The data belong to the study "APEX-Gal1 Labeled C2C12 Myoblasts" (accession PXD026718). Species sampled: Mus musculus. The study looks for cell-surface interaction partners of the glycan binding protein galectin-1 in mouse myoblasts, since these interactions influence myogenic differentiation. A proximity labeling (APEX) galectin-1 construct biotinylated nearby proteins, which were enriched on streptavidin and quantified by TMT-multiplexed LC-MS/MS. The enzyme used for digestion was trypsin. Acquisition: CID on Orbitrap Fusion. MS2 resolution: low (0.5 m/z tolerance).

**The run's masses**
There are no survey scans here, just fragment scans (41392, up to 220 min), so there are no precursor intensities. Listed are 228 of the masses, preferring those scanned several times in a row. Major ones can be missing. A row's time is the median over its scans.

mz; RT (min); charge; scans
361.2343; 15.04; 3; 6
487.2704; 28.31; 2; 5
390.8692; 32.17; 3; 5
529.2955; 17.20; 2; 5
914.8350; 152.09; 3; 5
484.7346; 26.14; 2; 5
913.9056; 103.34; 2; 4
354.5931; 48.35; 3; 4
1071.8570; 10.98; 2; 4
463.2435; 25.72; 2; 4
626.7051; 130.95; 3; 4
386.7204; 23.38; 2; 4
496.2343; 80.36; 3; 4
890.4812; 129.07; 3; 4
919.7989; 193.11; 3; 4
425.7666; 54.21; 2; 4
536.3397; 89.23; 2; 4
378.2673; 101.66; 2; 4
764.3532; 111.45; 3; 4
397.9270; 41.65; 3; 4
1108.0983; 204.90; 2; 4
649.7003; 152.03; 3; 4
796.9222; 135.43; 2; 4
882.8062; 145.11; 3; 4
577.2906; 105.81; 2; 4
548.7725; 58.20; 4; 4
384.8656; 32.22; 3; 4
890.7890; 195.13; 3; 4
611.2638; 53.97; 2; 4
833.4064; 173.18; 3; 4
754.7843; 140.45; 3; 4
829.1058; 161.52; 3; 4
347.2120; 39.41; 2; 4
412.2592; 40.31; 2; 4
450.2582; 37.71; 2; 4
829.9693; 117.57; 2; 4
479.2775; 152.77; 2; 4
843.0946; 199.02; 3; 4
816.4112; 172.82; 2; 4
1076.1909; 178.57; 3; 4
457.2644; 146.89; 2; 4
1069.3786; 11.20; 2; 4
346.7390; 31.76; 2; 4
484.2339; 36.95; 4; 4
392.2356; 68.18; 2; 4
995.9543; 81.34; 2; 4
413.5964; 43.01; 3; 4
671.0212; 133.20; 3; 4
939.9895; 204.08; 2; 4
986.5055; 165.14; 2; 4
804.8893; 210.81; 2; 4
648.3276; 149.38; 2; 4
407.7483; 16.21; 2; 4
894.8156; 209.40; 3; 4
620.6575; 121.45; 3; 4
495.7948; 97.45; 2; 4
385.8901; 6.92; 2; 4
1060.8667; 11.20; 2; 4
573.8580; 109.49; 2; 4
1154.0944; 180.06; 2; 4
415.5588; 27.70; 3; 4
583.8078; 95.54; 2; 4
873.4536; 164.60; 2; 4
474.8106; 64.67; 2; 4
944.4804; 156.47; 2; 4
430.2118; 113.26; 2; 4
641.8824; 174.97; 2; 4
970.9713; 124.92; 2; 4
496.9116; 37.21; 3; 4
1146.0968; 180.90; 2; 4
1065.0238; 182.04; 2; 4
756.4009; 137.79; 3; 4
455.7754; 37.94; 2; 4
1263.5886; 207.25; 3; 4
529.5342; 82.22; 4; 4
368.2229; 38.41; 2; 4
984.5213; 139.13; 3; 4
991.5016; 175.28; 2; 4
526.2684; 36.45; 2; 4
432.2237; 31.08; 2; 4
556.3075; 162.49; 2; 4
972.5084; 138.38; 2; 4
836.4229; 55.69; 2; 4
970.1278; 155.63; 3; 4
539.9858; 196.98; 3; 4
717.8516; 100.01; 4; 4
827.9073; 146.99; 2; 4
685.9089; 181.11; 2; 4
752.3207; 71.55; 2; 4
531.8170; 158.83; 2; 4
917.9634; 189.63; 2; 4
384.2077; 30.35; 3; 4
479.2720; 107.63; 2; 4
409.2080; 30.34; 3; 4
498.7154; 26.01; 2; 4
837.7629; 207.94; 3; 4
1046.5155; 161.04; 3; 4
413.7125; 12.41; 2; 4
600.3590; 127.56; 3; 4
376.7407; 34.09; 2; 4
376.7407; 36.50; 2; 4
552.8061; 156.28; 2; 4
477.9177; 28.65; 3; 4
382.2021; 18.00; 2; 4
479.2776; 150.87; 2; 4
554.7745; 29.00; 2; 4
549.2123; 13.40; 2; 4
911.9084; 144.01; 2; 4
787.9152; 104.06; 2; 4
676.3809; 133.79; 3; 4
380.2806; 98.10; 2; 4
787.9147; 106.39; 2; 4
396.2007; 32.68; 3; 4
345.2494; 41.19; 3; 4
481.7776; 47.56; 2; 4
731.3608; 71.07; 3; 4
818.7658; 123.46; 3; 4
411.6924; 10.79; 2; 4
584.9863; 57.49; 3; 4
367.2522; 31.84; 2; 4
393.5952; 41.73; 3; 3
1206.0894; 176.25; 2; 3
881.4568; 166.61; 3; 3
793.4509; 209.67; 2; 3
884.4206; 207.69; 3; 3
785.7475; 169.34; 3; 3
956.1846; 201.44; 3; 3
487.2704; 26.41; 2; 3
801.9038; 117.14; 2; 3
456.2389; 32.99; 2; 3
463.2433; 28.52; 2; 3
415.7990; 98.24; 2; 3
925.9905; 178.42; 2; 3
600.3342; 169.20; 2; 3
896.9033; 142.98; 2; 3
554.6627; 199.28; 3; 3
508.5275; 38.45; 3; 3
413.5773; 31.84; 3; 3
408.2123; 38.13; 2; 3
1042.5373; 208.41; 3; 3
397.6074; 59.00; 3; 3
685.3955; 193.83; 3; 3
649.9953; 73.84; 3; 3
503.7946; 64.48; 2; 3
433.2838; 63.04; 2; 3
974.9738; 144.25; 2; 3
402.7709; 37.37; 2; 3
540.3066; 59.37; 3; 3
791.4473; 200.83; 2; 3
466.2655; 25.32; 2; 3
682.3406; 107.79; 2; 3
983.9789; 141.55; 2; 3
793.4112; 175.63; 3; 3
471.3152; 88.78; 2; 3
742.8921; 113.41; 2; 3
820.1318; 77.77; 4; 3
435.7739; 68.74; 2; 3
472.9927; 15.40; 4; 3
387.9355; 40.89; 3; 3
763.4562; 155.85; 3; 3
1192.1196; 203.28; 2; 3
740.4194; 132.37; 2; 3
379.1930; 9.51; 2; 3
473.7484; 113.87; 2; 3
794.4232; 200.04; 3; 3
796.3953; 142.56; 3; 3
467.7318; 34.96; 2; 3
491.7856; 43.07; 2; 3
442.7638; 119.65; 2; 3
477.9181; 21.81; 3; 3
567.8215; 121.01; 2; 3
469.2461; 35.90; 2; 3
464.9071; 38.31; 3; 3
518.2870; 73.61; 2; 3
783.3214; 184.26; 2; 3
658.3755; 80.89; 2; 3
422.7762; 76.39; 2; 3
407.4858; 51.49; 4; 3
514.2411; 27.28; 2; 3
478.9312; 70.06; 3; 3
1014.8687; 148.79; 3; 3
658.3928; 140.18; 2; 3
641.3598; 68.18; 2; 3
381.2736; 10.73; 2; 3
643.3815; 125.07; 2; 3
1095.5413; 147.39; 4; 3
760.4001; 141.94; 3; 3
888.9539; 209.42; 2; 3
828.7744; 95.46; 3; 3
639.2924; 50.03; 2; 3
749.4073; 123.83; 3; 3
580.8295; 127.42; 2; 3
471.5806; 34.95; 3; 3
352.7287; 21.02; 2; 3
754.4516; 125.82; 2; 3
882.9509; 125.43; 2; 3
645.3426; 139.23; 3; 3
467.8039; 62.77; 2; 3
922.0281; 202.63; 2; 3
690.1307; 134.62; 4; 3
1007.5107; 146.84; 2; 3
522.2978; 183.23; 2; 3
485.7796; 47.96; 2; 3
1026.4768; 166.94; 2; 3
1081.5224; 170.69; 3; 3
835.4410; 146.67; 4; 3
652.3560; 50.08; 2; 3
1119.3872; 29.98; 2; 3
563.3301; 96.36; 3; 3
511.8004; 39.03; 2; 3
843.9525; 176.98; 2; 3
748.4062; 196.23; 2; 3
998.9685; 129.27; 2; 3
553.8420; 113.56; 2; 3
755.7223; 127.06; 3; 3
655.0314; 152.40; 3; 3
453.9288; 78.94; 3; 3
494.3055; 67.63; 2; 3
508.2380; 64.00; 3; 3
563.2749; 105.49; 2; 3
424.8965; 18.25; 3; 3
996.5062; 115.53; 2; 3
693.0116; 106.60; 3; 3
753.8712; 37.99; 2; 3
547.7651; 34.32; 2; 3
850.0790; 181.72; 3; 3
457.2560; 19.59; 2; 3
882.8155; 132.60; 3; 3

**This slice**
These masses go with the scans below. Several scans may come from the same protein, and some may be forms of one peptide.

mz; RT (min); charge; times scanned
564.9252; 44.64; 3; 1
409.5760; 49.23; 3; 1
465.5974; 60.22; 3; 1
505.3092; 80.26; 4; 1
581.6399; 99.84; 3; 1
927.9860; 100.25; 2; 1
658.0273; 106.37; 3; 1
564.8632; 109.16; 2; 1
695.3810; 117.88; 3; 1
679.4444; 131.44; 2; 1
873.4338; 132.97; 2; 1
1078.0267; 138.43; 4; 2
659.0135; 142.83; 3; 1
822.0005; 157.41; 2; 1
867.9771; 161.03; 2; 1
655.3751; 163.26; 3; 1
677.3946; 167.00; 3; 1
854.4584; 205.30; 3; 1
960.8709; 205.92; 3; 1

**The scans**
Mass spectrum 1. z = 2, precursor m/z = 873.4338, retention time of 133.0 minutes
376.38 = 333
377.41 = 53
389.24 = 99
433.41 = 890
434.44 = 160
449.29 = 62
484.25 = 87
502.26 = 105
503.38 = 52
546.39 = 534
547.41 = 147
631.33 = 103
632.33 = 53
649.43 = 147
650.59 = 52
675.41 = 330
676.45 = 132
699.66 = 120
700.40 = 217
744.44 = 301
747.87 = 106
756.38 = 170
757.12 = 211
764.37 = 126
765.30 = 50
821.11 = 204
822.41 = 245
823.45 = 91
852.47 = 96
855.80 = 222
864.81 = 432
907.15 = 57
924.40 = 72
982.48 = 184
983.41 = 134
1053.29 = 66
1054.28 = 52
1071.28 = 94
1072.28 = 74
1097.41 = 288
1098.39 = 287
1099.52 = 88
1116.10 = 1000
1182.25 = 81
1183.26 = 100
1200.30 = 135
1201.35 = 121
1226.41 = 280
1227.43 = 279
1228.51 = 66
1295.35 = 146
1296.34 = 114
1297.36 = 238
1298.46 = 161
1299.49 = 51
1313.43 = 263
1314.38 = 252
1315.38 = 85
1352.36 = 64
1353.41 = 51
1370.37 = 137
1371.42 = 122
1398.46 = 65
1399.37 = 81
Annotation: 376.38 y1; 377.41 y1 iso1; 433.41 y2; 434.44 y2 iso1; 449.29 b4; 502.26 b5-H2O; 546.39 y3; 547.41 y3 iso1; 631.33 b6-H2O; 632.33 b6-H2O iso1; 649.43 y9++ or b6; 675.41 y4; 676.45 y4 iso1; 756.38 y11++; 764.37 b7; 765.30 b7 iso1; 822.41 y5; 823.45 y5 iso1; 864.81 p-H2O++; 924.40 b8; 982.48 y6; 983.41 y6 iso1; 1053.29 b9-H2O; 1054.28 b9-H2O iso1; 1071.28 b9; 1072.28 b9 iso1; 1097.41 y7; 1200.30 b10; 1201.35 b10 iso1; 1226.41 y8; 1297.36 y9; 1298.46 y9 iso1; 1313.43 b11; 1314.38 b11 iso1; 1352.36 b12-H2O; 1353.41 b12-H2O iso1; 1370.37 b12; 1371.42 b12 iso1; 1398.46 y10
Possible sequences:
- SFLTAEDC(cam)FELGK(tmt) (very high)
Protein: Prolyl 4-hydroxylase subunit alpha-1 (P4ha1, Q60715)

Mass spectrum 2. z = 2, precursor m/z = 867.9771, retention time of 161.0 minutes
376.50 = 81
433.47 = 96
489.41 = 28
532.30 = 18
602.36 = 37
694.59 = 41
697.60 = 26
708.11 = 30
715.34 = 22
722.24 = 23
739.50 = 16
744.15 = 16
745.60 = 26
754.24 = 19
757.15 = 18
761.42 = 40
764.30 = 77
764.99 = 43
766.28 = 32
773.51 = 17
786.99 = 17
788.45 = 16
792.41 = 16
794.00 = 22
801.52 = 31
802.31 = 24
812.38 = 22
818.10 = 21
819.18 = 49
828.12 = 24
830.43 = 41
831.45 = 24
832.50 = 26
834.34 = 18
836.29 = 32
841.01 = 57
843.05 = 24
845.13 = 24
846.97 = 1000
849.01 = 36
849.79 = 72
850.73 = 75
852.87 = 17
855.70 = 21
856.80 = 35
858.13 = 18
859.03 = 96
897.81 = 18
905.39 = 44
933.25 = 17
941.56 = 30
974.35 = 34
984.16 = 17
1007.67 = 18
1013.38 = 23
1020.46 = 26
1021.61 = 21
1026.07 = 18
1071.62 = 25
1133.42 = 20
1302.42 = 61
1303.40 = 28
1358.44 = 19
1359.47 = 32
Annotation: 376.50 y1; 433.47 y2; 489.41 b4; 532.30 y3; 602.36 b5; 715.34 b6; 761.42 y5; 812.38 b7-H2O; 859.03 p-H2O++; 905.39 y7; 974.35 b9; 1020.46 y8; 1021.61 y8 iso1; 1071.62 b10-H2O; 1359.47 b13
Possible sequences:
- DIIFLLDGSDNVGK(tmt) (very high)
Protein: Collagen alpha-3(VI) chain (Col6a3, E9PWQ3)

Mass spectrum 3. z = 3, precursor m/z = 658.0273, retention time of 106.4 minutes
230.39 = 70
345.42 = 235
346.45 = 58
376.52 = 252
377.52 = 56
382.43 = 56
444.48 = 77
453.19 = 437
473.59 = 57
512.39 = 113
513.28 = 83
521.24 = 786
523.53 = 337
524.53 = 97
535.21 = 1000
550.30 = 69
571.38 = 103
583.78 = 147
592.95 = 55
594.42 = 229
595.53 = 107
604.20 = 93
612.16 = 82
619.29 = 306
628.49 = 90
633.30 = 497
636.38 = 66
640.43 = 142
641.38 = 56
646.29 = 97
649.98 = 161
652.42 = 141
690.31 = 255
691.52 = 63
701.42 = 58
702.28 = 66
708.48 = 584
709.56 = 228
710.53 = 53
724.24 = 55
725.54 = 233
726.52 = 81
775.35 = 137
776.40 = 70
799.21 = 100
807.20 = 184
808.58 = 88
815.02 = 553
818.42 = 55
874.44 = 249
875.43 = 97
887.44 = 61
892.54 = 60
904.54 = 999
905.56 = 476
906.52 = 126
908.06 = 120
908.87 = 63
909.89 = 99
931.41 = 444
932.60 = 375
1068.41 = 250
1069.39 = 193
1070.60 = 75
Annotation: 376.52 y1; 377.52 y1 iso1; 453.19 y6++; 521.24 y7++; 523.53 y2; 524.53 y2 iso1; 535.21 b8++; 571.38 b3; 583.78 b9++; 594.42 y3; 595.53 y3 iso1; 628.49 b4; 633.30 b10++; 652.42 p-H2O+++; 690.31 b11++ or y4-H2O; 701.42 y11++; 708.48 y4; 709.56 y4 iso1; 725.54 b12++; 775.35 b5; 776.40 b5 iso1; 799.21 b13++; 874.44 b6; 875.43 b6 iso1; 887.44 y6-NH3; 904.54 y6; 905.56 y6 iso1; 931.41 b7; 1068.41 b8; 1069.39 b8 iso1
Possible sequences:
- (tmt)-DPEGFVGHPVNAFK(tmt) (very high)
Protein: Prolyl 4-hydroxylase subunit alpha-1 (P4ha1, Q60715)

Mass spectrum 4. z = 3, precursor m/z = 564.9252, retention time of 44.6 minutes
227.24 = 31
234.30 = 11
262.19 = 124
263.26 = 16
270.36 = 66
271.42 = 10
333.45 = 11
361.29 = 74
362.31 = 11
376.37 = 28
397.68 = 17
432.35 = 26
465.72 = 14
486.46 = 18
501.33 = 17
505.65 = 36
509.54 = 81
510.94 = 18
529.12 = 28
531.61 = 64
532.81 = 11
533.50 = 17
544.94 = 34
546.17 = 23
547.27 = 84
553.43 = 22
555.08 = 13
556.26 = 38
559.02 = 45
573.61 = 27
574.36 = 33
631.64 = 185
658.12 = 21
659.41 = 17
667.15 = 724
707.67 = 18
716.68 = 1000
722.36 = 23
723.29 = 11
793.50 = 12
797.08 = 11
Annotation: 262.19 b2; 361.29 b3; 362.31 b3 iso1; 376.37 y1; 432.35 b4; 509.54 y7++; 547.27 b5; 559.02 p-H2O+++; 631.64 y9++; 667.15 y10++; 716.68 y11++; 722.36 y4; 723.29 y4 iso1
Possible sequences:
- TC(cam)VADESHAGC(cam)EK(tmt) (high)
Protein: Albumin (ALB, P02769, Bos taurus), a common contaminant

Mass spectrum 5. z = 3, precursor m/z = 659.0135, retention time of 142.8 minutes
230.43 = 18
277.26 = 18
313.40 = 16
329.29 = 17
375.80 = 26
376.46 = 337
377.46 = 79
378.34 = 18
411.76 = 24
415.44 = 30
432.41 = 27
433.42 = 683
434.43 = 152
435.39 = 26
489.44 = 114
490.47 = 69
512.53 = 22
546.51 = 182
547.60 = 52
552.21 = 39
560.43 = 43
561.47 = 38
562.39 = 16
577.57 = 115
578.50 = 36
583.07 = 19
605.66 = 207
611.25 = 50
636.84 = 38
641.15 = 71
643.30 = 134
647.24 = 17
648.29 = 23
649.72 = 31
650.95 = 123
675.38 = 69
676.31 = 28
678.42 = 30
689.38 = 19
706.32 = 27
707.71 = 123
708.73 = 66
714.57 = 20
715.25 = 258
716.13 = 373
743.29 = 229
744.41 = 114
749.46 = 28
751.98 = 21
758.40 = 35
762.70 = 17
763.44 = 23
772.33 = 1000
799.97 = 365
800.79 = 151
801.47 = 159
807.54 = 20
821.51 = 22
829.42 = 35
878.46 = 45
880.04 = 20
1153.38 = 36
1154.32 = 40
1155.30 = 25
Compared with scan 1, the neutral mass is about 229.17 Da heavier. Shared peaks include scan 1's y1, y2 and y3. Moved by the same mass: that scan's b4 to 678.42.
Annotation: 376.46 y1; 377.46 y1 iso1; 415.44 y2-H2O; 433.42 y2; 434.43 y2 iso1; 546.51 y3; 547.60 y3 iso1; 577.57 b8++ or b3; 649.72 y9++; 650.95 b9++; 678.42 b4; 715.25 b10++; 749.46 b5; 772.33 b11++; 799.97 b12++; 878.46 b6
Possible sequences:
- (tmt)-SFLTAEDC(cam)FELGK(tmt) (very high)
Protein: Prolyl 4-hydroxylase subunit alpha-1 (P4ha1, Q60715)

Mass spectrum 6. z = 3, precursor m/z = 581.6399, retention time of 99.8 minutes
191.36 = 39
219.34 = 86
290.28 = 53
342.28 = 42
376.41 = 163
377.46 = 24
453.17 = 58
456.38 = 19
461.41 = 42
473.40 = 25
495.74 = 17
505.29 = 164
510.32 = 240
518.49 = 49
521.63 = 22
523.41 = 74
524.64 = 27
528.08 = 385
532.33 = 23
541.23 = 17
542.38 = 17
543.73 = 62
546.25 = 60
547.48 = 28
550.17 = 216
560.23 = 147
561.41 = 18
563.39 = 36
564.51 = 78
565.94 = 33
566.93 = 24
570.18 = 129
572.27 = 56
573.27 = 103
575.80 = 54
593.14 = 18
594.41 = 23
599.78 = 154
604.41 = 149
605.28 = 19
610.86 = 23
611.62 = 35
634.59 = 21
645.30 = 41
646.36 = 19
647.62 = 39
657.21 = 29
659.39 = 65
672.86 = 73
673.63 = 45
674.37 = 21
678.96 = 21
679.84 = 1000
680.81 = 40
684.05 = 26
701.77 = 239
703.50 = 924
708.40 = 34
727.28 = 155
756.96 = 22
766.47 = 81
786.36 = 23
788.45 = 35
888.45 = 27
Compared with scan 3, this peptide measures about 229.16 Da lighter. Shared peaks include that scan's y1, y2, y3, y4 and y11++. Shifted by that mass, divided by the ion's charge: scan 3's b3 to 342.28, b5 to 546.25, b6 to 645.30, b12++ to 610.86.
Annotation: 342.28 b3; 376.41 y1; 377.46 y1 iso1; 505.29 y2-H2O or y12-H2O+++; 523.41 y2; 528.08 b5-H2O; 546.25 b5; 550.17 y8++; 594.41 y3; 599.78 y9++; 610.86 b12++; 645.30 b6; 646.36 b6 iso1; 701.77 y11++; 708.40 y4
Possible sequences:
- DPEGFVGHPVNAFK(tmt) (very high)
Protein: Prolyl 4-hydroxylase subunit alpha-1 (P4ha1, Q60715)

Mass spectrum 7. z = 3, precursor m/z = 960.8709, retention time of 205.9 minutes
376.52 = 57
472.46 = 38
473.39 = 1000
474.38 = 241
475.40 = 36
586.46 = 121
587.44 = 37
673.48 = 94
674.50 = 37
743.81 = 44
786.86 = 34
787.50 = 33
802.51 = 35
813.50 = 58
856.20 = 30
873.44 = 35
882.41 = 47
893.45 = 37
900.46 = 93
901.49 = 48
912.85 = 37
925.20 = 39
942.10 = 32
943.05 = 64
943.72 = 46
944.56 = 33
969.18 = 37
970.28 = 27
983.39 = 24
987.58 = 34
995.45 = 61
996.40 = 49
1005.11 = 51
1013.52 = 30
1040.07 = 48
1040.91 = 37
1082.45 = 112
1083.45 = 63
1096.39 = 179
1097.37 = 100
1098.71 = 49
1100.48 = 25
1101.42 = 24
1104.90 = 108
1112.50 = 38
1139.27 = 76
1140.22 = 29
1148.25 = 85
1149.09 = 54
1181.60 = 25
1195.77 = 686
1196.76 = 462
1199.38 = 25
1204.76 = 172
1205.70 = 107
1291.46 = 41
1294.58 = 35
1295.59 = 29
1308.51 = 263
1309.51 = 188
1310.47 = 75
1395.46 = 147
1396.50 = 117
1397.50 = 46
Annotation: 473.39 y2; 474.38 y2 iso1; 586.46 y3; 587.44 y3 iso1; 673.48 y4; 674.50 y4 iso1; 802.51 y5; 856.20 b16++; 873.44 y6; 969.18 b18++; 983.39 b9; 1040.07 b20++; 1104.90 b21++; 1148.25 b22++; 1195.77 b11 or b23-H2O++; 1199.38 y20++; 1204.76 b23++; 1291.46 y22++; 1308.51 b12; 1309.51 b12 iso1
Possible sequences:
- NANPSELEQIVLSPAFILAAESLPK(tmt) (very high)
Protein: Collagen alpha-3(VI) chain (Col6a3, E9PWQ3)

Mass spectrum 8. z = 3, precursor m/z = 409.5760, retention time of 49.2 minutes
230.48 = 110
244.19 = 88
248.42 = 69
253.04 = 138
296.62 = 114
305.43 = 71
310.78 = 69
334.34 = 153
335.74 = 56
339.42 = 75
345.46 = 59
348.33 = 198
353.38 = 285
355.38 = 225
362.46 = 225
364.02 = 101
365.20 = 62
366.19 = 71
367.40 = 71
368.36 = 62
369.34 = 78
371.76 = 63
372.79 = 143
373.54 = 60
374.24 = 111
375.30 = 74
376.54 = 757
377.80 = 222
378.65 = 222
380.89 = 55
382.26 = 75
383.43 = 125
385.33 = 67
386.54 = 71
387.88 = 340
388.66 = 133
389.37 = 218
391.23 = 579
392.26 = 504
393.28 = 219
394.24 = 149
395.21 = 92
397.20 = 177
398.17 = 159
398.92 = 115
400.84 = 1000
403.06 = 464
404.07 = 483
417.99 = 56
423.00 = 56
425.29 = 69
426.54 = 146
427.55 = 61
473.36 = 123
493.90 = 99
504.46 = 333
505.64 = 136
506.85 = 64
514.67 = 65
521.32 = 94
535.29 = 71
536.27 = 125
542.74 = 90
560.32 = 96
Annotation: 362.46 b5++; 376.54 y1; 404.07 p-H2O+++; 426.54 b6++; 504.46 y2; 505.64 y2 iso1; 521.32 b3
Possible sequences:
- (tmt)-YAGTTQK(tmt) (high)
Protein: Pro-Pol-dUTPase polyprotein (pro-pol-dUTPase, V9H0W7)

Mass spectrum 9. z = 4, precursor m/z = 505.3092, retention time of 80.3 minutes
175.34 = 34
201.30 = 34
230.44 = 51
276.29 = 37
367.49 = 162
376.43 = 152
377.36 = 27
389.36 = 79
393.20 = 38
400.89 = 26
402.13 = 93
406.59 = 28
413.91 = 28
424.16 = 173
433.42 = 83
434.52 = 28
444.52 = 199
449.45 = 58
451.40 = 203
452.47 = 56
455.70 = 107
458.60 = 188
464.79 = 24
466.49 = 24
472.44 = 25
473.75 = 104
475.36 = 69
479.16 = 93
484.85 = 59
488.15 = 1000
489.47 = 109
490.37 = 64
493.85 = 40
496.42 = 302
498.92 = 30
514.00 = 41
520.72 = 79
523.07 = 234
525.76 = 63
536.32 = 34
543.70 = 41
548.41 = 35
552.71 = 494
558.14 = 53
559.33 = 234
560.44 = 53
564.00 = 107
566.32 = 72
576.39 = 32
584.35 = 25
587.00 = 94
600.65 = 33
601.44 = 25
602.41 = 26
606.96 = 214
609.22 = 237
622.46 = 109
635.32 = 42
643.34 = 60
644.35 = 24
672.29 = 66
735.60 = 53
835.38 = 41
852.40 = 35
Annotation: 367.49 y2++; 376.43 y1; 377.36 y1 iso1; 402.13 b5++; 424.16 y3++; 458.60 b6++; 488.15 y4++; 523.07 b7++; 552.71 y5++; 564.00 y8+++; 587.00 b8++; 606.96 y9+++; 609.22 y6++
Possible sequences:
- AEEDK(tmt)LEQIK(tmt)K(tmt) (very high)
Protein: Prolyl 4-hydroxylase subunit alpha-1 (P4ha1, Q60715)

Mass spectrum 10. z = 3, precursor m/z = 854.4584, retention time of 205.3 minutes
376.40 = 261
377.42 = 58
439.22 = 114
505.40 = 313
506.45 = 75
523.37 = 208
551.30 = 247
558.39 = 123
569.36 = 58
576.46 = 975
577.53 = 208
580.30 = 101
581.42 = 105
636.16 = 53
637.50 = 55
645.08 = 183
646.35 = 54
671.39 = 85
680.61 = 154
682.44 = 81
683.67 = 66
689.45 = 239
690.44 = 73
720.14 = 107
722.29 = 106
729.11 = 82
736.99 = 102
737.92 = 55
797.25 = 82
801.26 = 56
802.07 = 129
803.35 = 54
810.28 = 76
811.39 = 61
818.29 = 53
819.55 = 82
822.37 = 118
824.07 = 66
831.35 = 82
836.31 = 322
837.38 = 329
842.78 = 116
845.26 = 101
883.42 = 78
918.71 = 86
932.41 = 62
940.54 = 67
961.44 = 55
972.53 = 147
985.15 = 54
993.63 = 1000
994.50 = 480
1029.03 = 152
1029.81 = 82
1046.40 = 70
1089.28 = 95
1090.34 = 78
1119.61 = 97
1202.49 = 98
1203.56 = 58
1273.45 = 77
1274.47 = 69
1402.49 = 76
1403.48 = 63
Annotation: 376.40 y1; 377.42 y1 iso1; 505.40 y2; 506.45 y2 iso1; 551.30 b5-H2O; 558.39 y3-H2O; 569.36 b5; 576.46 y3; 577.53 y3 iso1; 637.50 b11++; 645.08 y9++; 671.39 y10-H2O++ or y4-H2O; 680.61 y10++; 682.44 b6; 689.45 y4; 690.44 y4 iso1; 736.99 y11++; 822.37 b14++; 918.71 y6; 940.54 y14++; 993.63 b17++; 1029.03 b18++
Possible sequences:
- LNLLDLDYELAEQLDNIAEK(tmt) (very high)
Protein: Collagen alpha-3(VI) chain (Col6a3, E9PWQ3)

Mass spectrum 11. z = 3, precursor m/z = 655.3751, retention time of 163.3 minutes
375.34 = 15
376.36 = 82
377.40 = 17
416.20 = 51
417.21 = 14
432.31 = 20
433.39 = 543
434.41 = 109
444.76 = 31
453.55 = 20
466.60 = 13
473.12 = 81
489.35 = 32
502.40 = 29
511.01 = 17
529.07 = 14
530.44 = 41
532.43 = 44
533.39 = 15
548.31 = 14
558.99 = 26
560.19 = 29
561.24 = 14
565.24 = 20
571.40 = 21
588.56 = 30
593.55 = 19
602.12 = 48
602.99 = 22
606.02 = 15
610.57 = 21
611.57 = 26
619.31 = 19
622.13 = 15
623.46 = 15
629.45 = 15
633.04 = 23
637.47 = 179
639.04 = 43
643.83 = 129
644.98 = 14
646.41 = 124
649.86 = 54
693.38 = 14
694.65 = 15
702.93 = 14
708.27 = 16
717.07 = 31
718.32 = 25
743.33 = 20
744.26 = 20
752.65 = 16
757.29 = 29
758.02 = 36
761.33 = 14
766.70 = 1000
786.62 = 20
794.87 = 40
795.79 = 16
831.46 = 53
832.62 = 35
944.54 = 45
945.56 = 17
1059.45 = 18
Against scan 2, this peptide measures about 229.16 Da heavier. Recurring here: that scan's y1, y2 and y3. Moved by the same mass: scan 2's b4 to 718.32, b6 to 944.54.
Annotation: 376.36 y1; 377.40 y1 iso1; 433.39 y2; 434.41 y2 iso1; 453.55 y7++; 473.12 b6++; 530.44 b7++; 532.43 y3; 533.39 y3 iso1; 571.40 b3; 646.41 y4; 717.07 b11++; 718.32 b4; 766.70 b12++; 944.54 b6; 945.56 b6 iso1
Possible sequences:
- (tmt)-DIIFLLDGSDNVGK(tmt) (very high)
Protein: Collagen alpha-3(VI) chain (Col6a3, E9PWQ3)

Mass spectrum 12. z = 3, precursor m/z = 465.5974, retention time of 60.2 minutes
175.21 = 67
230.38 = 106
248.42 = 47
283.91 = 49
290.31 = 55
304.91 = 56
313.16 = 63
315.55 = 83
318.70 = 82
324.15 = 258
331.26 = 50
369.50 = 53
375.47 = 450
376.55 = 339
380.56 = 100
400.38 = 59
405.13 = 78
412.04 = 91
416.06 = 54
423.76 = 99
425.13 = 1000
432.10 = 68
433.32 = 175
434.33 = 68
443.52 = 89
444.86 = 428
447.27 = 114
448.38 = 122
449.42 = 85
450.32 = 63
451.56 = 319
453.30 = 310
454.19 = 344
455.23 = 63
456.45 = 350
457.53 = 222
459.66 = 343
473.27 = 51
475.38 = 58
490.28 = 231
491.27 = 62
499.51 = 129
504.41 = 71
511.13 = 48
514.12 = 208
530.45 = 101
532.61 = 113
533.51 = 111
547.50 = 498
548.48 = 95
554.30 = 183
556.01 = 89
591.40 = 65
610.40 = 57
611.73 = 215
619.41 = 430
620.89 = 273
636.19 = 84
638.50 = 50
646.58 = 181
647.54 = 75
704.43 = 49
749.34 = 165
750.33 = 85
Annotation: 318.70 b6++; 375.47 b7++; 380.56 y5++; 425.13 b8++; 453.30 b9++; 459.66 p-H2O+++; 490.28 y2; 491.27 y2 iso1; 530.45 y3-NH3; 547.50 y3; 548.48 y3 iso1; 646.58 y4; 647.54 y4 iso1; 749.34 b7; 750.33 b7 iso1
Possible sequences:
- HAAC(cam)PVLVGNK(tmt) (high)
Protein: Prolyl 4-hydroxylase subunit alpha-1 (P4ha1, Q60715)

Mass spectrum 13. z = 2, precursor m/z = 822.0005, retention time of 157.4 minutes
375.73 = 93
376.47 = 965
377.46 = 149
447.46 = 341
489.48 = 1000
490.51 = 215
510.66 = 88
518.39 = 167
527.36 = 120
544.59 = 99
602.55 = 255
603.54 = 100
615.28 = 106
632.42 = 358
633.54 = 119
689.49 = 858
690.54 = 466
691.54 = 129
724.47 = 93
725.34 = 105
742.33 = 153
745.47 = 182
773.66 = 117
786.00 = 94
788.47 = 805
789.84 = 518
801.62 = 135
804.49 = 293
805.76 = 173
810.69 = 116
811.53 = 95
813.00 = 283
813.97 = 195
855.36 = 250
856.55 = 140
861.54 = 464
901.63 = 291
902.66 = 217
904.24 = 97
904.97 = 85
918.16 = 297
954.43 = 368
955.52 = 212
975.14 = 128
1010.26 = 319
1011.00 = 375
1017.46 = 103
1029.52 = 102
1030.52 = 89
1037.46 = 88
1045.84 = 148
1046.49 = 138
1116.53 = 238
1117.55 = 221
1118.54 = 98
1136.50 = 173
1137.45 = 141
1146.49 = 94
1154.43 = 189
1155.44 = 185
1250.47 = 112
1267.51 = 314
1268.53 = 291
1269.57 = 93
Annotation: 376.47 y1; 377.46 y1 iso1; 489.48 y2; 490.51 y2 iso1; 527.36 b5; 602.55 y3; 603.54 y3 iso1; 689.49 y4; 690.54 y4 iso1; 725.34 b7-NH3; 742.33 b7; 788.47 y5; 813.00 p-H2O++; 855.36 b8; 856.55 b8 iso1; 901.63 y6; 954.43 b9; 955.52 b9 iso1; 1029.52 y7; 1116.53 y8; 1136.50 b11-H2O; 1137.45 b11-H2O iso1; 1154.43 b11; 1267.51 b12; 1268.53 b12 iso1
Possible sequences:
- IGDLQSQIVSLLK(tmt) (very high)
Protein: Collagen alpha-3(VI) chain (Col6a3, E9PWQ3)

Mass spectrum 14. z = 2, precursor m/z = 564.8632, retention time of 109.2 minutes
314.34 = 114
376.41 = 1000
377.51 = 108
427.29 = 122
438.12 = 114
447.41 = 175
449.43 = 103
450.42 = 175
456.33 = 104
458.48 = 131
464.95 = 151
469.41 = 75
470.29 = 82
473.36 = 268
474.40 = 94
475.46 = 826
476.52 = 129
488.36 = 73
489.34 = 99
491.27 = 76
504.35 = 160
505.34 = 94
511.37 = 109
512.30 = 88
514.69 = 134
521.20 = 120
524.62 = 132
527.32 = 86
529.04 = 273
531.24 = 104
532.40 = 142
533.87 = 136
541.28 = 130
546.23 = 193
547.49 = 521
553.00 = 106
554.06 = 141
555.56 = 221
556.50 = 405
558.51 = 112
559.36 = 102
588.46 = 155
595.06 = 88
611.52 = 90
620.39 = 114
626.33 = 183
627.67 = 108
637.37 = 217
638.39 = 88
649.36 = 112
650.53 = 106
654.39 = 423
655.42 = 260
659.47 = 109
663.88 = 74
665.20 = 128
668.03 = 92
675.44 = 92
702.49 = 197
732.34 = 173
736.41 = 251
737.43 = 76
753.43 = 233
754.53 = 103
Annotation: 376.41 y1; 377.51 y1 iso1; 427.29 b4; 475.46 y2; 476.52 y2 iso1; 541.28 b5; 588.46 y3; 637.37 b6-NH3; 638.39 b6-NH3 iso1; 654.39 b6; 702.49 y4; 736.41 b7-NH3; 737.43 b7-NH3 iso1; 753.43 b7; 754.53 b7 iso1
Possible sequences:
- AEILNLVK(tmt) (very high)
Protein: Collagen alpha-3(VI) chain (Col6a3, E9PWQ3)

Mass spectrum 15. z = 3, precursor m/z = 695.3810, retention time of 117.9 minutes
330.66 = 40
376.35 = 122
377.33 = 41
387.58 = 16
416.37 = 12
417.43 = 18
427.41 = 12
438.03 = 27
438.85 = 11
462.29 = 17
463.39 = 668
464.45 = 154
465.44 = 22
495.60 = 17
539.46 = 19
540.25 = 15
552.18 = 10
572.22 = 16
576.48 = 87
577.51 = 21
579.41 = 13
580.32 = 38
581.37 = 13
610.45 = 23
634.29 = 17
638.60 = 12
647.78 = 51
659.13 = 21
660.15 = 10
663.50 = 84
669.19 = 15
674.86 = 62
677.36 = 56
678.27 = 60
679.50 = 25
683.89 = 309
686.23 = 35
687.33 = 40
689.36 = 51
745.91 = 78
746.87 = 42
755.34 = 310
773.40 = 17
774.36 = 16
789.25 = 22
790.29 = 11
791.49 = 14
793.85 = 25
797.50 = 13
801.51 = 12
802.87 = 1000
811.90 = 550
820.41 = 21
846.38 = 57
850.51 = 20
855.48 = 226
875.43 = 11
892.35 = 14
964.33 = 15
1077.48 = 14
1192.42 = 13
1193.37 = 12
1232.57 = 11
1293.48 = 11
Annotation: 376.35 y1; 377.33 y1 iso1; 463.39 y2; 464.45 y2 iso1; 576.48 y3; 577.51 y3 iso1; 677.36 y4; 687.33 b4; 745.91 b11-H2O++; 755.34 b11++; 811.90 b12++; 850.51 b5
Possible sequences:
- (tmt)-LQDTYNLDTNTISK(tmt) (very high)
Protein: Prolyl 4-hydroxylase subunit alpha-1 (P4ha1, Q60715)

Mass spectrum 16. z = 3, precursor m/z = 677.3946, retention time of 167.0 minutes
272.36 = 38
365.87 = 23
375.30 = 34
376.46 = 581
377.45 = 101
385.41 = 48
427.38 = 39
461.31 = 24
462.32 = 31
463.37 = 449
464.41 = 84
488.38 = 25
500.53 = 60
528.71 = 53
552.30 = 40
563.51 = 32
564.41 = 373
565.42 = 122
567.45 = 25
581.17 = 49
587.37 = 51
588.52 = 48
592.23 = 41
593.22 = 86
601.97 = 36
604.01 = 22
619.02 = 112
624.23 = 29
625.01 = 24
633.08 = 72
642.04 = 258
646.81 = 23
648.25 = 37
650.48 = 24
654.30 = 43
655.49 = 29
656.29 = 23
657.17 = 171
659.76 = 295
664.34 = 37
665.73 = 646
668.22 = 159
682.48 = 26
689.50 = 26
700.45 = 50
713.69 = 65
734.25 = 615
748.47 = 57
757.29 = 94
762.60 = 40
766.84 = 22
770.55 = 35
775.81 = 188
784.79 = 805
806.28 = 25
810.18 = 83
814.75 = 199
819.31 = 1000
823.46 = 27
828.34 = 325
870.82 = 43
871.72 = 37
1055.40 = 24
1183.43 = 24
Annotation: 272.36 b3; 376.46 y1; 377.45 y1 iso1; 385.41 b4; 463.37 y2; 464.41 y2 iso1; 564.41 y3; 565.42 y3 iso1; 587.37 b6; 593.22 y9-H2O++ or y9-NH3++; 601.97 y9++; 642.04 b12++; 657.17 y10-H2O++; 665.73 y10++; 682.48 b7-H2O; 700.45 b7; 734.25 b14++; 748.47 y5; 757.29 y12-H2O++; 775.81 b15-H2O++; 784.79 b15++; 814.75 y13-H2O++; 819.31 b16-H2O++; 823.46 y13++; 828.34 b16++ or b8
Possible sequences:
- SALLDSIQNLQVALTSK(tmt) (very high)
Protein: Collagen alpha-3(VI) chain (Col6a3, E9PWQ3)

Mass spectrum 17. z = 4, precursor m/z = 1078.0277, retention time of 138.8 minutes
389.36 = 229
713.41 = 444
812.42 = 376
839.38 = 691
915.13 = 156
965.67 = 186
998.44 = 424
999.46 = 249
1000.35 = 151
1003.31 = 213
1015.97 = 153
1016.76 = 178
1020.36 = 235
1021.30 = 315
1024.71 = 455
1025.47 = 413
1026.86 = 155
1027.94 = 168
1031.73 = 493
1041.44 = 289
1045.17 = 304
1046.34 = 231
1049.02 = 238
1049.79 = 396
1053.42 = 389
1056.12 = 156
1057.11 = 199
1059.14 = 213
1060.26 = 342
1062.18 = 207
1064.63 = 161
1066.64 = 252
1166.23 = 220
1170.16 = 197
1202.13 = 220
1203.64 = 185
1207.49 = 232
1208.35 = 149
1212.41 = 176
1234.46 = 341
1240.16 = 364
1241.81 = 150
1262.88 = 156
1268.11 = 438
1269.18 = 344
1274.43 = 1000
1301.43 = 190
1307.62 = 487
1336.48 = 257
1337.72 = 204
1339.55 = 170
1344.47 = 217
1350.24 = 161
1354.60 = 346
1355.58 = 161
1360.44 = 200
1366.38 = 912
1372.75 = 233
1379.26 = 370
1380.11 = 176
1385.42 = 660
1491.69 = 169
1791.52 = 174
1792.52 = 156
Annotation: none made
Possible sequences: no confident match

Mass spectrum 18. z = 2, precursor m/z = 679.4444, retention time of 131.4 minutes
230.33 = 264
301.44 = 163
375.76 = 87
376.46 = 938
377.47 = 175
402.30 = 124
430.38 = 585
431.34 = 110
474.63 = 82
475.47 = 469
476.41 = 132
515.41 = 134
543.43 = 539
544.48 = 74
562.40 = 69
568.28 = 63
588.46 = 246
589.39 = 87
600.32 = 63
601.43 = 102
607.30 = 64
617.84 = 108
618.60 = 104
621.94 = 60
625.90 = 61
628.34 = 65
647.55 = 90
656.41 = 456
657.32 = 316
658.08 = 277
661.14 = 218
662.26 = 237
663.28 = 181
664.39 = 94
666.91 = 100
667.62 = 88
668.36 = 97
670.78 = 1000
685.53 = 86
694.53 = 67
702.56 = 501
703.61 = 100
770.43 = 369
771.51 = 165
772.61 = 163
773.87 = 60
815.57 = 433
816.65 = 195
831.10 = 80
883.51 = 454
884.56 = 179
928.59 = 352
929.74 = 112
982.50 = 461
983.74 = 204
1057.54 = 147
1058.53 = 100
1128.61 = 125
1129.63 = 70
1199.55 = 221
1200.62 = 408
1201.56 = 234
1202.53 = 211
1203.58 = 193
Against scan 14, the neutral mass is about 229.16 Da heavier. Shared peaks include that scan's y1, y2, y3 and y4. Shifted by that mass: scan 14's b4 to 656.41, b5 to 770.43, b6 to 883.51, b7 to 982.50.
Annotation: 301.44 b1; 376.46 y1; 377.47 y1 iso1; 402.30 a2; 430.38 b2; 431.34 b2 iso1; 475.47 y2; 476.41 y2 iso1; 515.41 a3; 543.43 b3; 544.48 b3 iso1; 588.46 y3; 589.39 y3 iso1; 628.34 a4; 656.41 b4; 670.78 p-H2O++; 685.53 y4-NH3; 702.56 y4; 703.61 y4 iso1; 770.43 b5; 771.51 b5 iso1; 815.57 y5; 816.65 y5 iso1; 883.51 b6; 884.56 b6 iso1; 928.59 y6; 929.74 y6 iso1; 982.50 b7; 1057.54 y7; 1058.53 y7 iso1
Possible sequences:
- (tmt)-AEILNLVK(tmt) (very high)
Protein: Collagen alpha-3(VI) chain (Col6a3, E9PWQ3)

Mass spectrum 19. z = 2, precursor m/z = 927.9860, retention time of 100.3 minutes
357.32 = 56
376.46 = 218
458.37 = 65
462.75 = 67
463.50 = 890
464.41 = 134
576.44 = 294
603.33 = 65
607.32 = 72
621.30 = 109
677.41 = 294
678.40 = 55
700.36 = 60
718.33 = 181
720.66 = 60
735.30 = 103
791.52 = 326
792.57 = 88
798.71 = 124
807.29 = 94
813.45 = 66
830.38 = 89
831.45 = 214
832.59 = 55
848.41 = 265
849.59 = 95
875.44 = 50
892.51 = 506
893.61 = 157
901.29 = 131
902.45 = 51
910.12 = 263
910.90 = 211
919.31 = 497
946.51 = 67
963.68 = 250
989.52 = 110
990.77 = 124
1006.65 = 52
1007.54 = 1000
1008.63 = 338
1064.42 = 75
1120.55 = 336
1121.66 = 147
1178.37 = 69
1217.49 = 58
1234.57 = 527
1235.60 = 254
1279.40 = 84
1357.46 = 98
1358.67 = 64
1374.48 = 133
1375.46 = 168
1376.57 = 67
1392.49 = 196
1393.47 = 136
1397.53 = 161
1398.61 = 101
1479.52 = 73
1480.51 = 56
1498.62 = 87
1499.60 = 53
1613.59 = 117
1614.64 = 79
Against scan 15, the neutral mass is about 229.16 Da lighter. Shared peaks include that scan's y1, y2, y3 and y4. Moved by the same mass: that scan's b4 to 458.37, b5 to 621.30.
Annotation: 357.32 b3; 376.46 y1; 458.37 b4; 463.50 y2; 464.41 y2 iso1; 576.44 y3; 603.33 b5-H2O; 621.30 b5; 677.41 y4; 678.40 y4 iso1; 718.33 b6-NH3; 735.30 b6; 791.52 y5; 792.57 y5 iso1; 807.29 y12++; 830.38 b7-H2O; 831.45 b7-NH3; 832.59 b7-NH3 iso1; 848.41 b7; 849.59 b7 iso1; 875.44 y6-NH3; 892.51 y6; 893.61 y6 iso1; 919.31 p-H2O++; 946.51 b8-NH3; 989.52 y7-H2O; 1007.54 y7; 1008.63 y7 iso1; 1064.42 b9; 1120.55 y8; 1121.66 y8 iso1; 1178.37 b10; 1234.57 y9; 1235.60 y9 iso1; 1279.40 b11; 1392.49 b12; 1393.47 b12 iso1; 1397.53 y10; 1398.61 y10 iso1; 1479.52 b13; 1480.51 b13 iso1; 1498.62 y11; 1499.60 y11 iso1; 1613.59 y12; 1614.64 y12 iso1
Possible sequences:
- LQDTYNLDTNTISK(tmt) (very high)
Protein: Prolyl 4-hydroxylase subunit alpha-1 (P4ha1, Q60715)

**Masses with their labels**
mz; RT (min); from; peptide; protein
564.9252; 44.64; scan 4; TC(cam)VADESHAGC(cam)EK(tmt); ALB of Bos taurus, a contaminant
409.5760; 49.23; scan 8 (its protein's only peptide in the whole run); (tmt)-YAGTTQK(tmt); pro-pol-dUTPase (rests on one peptide)
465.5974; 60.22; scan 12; HAAC(cam)PVLVGNK(tmt); P4ha1
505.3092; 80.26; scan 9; AEEDK(tmt)LEQIK(tmt)K(tmt); P4ha1
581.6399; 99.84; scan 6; DPEGFVGHPVNAFK(tmt); P4ha1
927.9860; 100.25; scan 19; LQDTYNLDTNTISK(tmt); P4ha1
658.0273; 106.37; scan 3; (tmt)-DPEGFVGHPVNAFK(tmt); P4ha1
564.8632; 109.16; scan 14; AEILNLVK(tmt); Col6a3
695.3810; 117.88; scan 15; (tmt)-LQDTYNLDTNTISK(tmt); P4ha1
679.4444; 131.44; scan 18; (tmt)-AEILNLVK(tmt); Col6a3
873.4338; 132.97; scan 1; SFLTAEDC(cam)FELGK(tmt); P4ha1
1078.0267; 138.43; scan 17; unlabelled; -
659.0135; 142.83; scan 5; (tmt)-SFLTAEDC(cam)FELGK(tmt); P4ha1
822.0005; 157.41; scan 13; IGDLQSQIVSLLK(tmt); Col6a3
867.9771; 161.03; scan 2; DIIFLLDGSDNVGK(tmt); Col6a3
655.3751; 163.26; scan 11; (tmt)-DIIFLLDGSDNVGK(tmt); Col6a3
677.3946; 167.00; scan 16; SALLDSIQNLQVALTSK(tmt); Col6a3
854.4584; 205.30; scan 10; LNLLDLDYELAEQLDNIAEK(tmt); Col6a3
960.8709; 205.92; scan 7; NANPSELEQIVLSPAFILAAESLPK(tmt); Col6a3

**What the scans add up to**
- Scans 1, 3, 5, 6, 9, 12, 15 and 19: 5 peptides of Prolyl 4-hydroxylase subunit alpha-1 (P4ha1, Q60715). These scans cover residues 48-58, 73-86, 137-150, 160-172 and 500-510 of its 534 residues.
- Scans 2, 7, 10, 11, 13, 14, 16 and 18: 6 peptides of Collagen alpha-3(VI) chain (Col6a3, E9PWQ3). These scans cover residues 638-651, 896-903, 976-1013, 2005-2024 and 2464-2480 of its 3284 residues.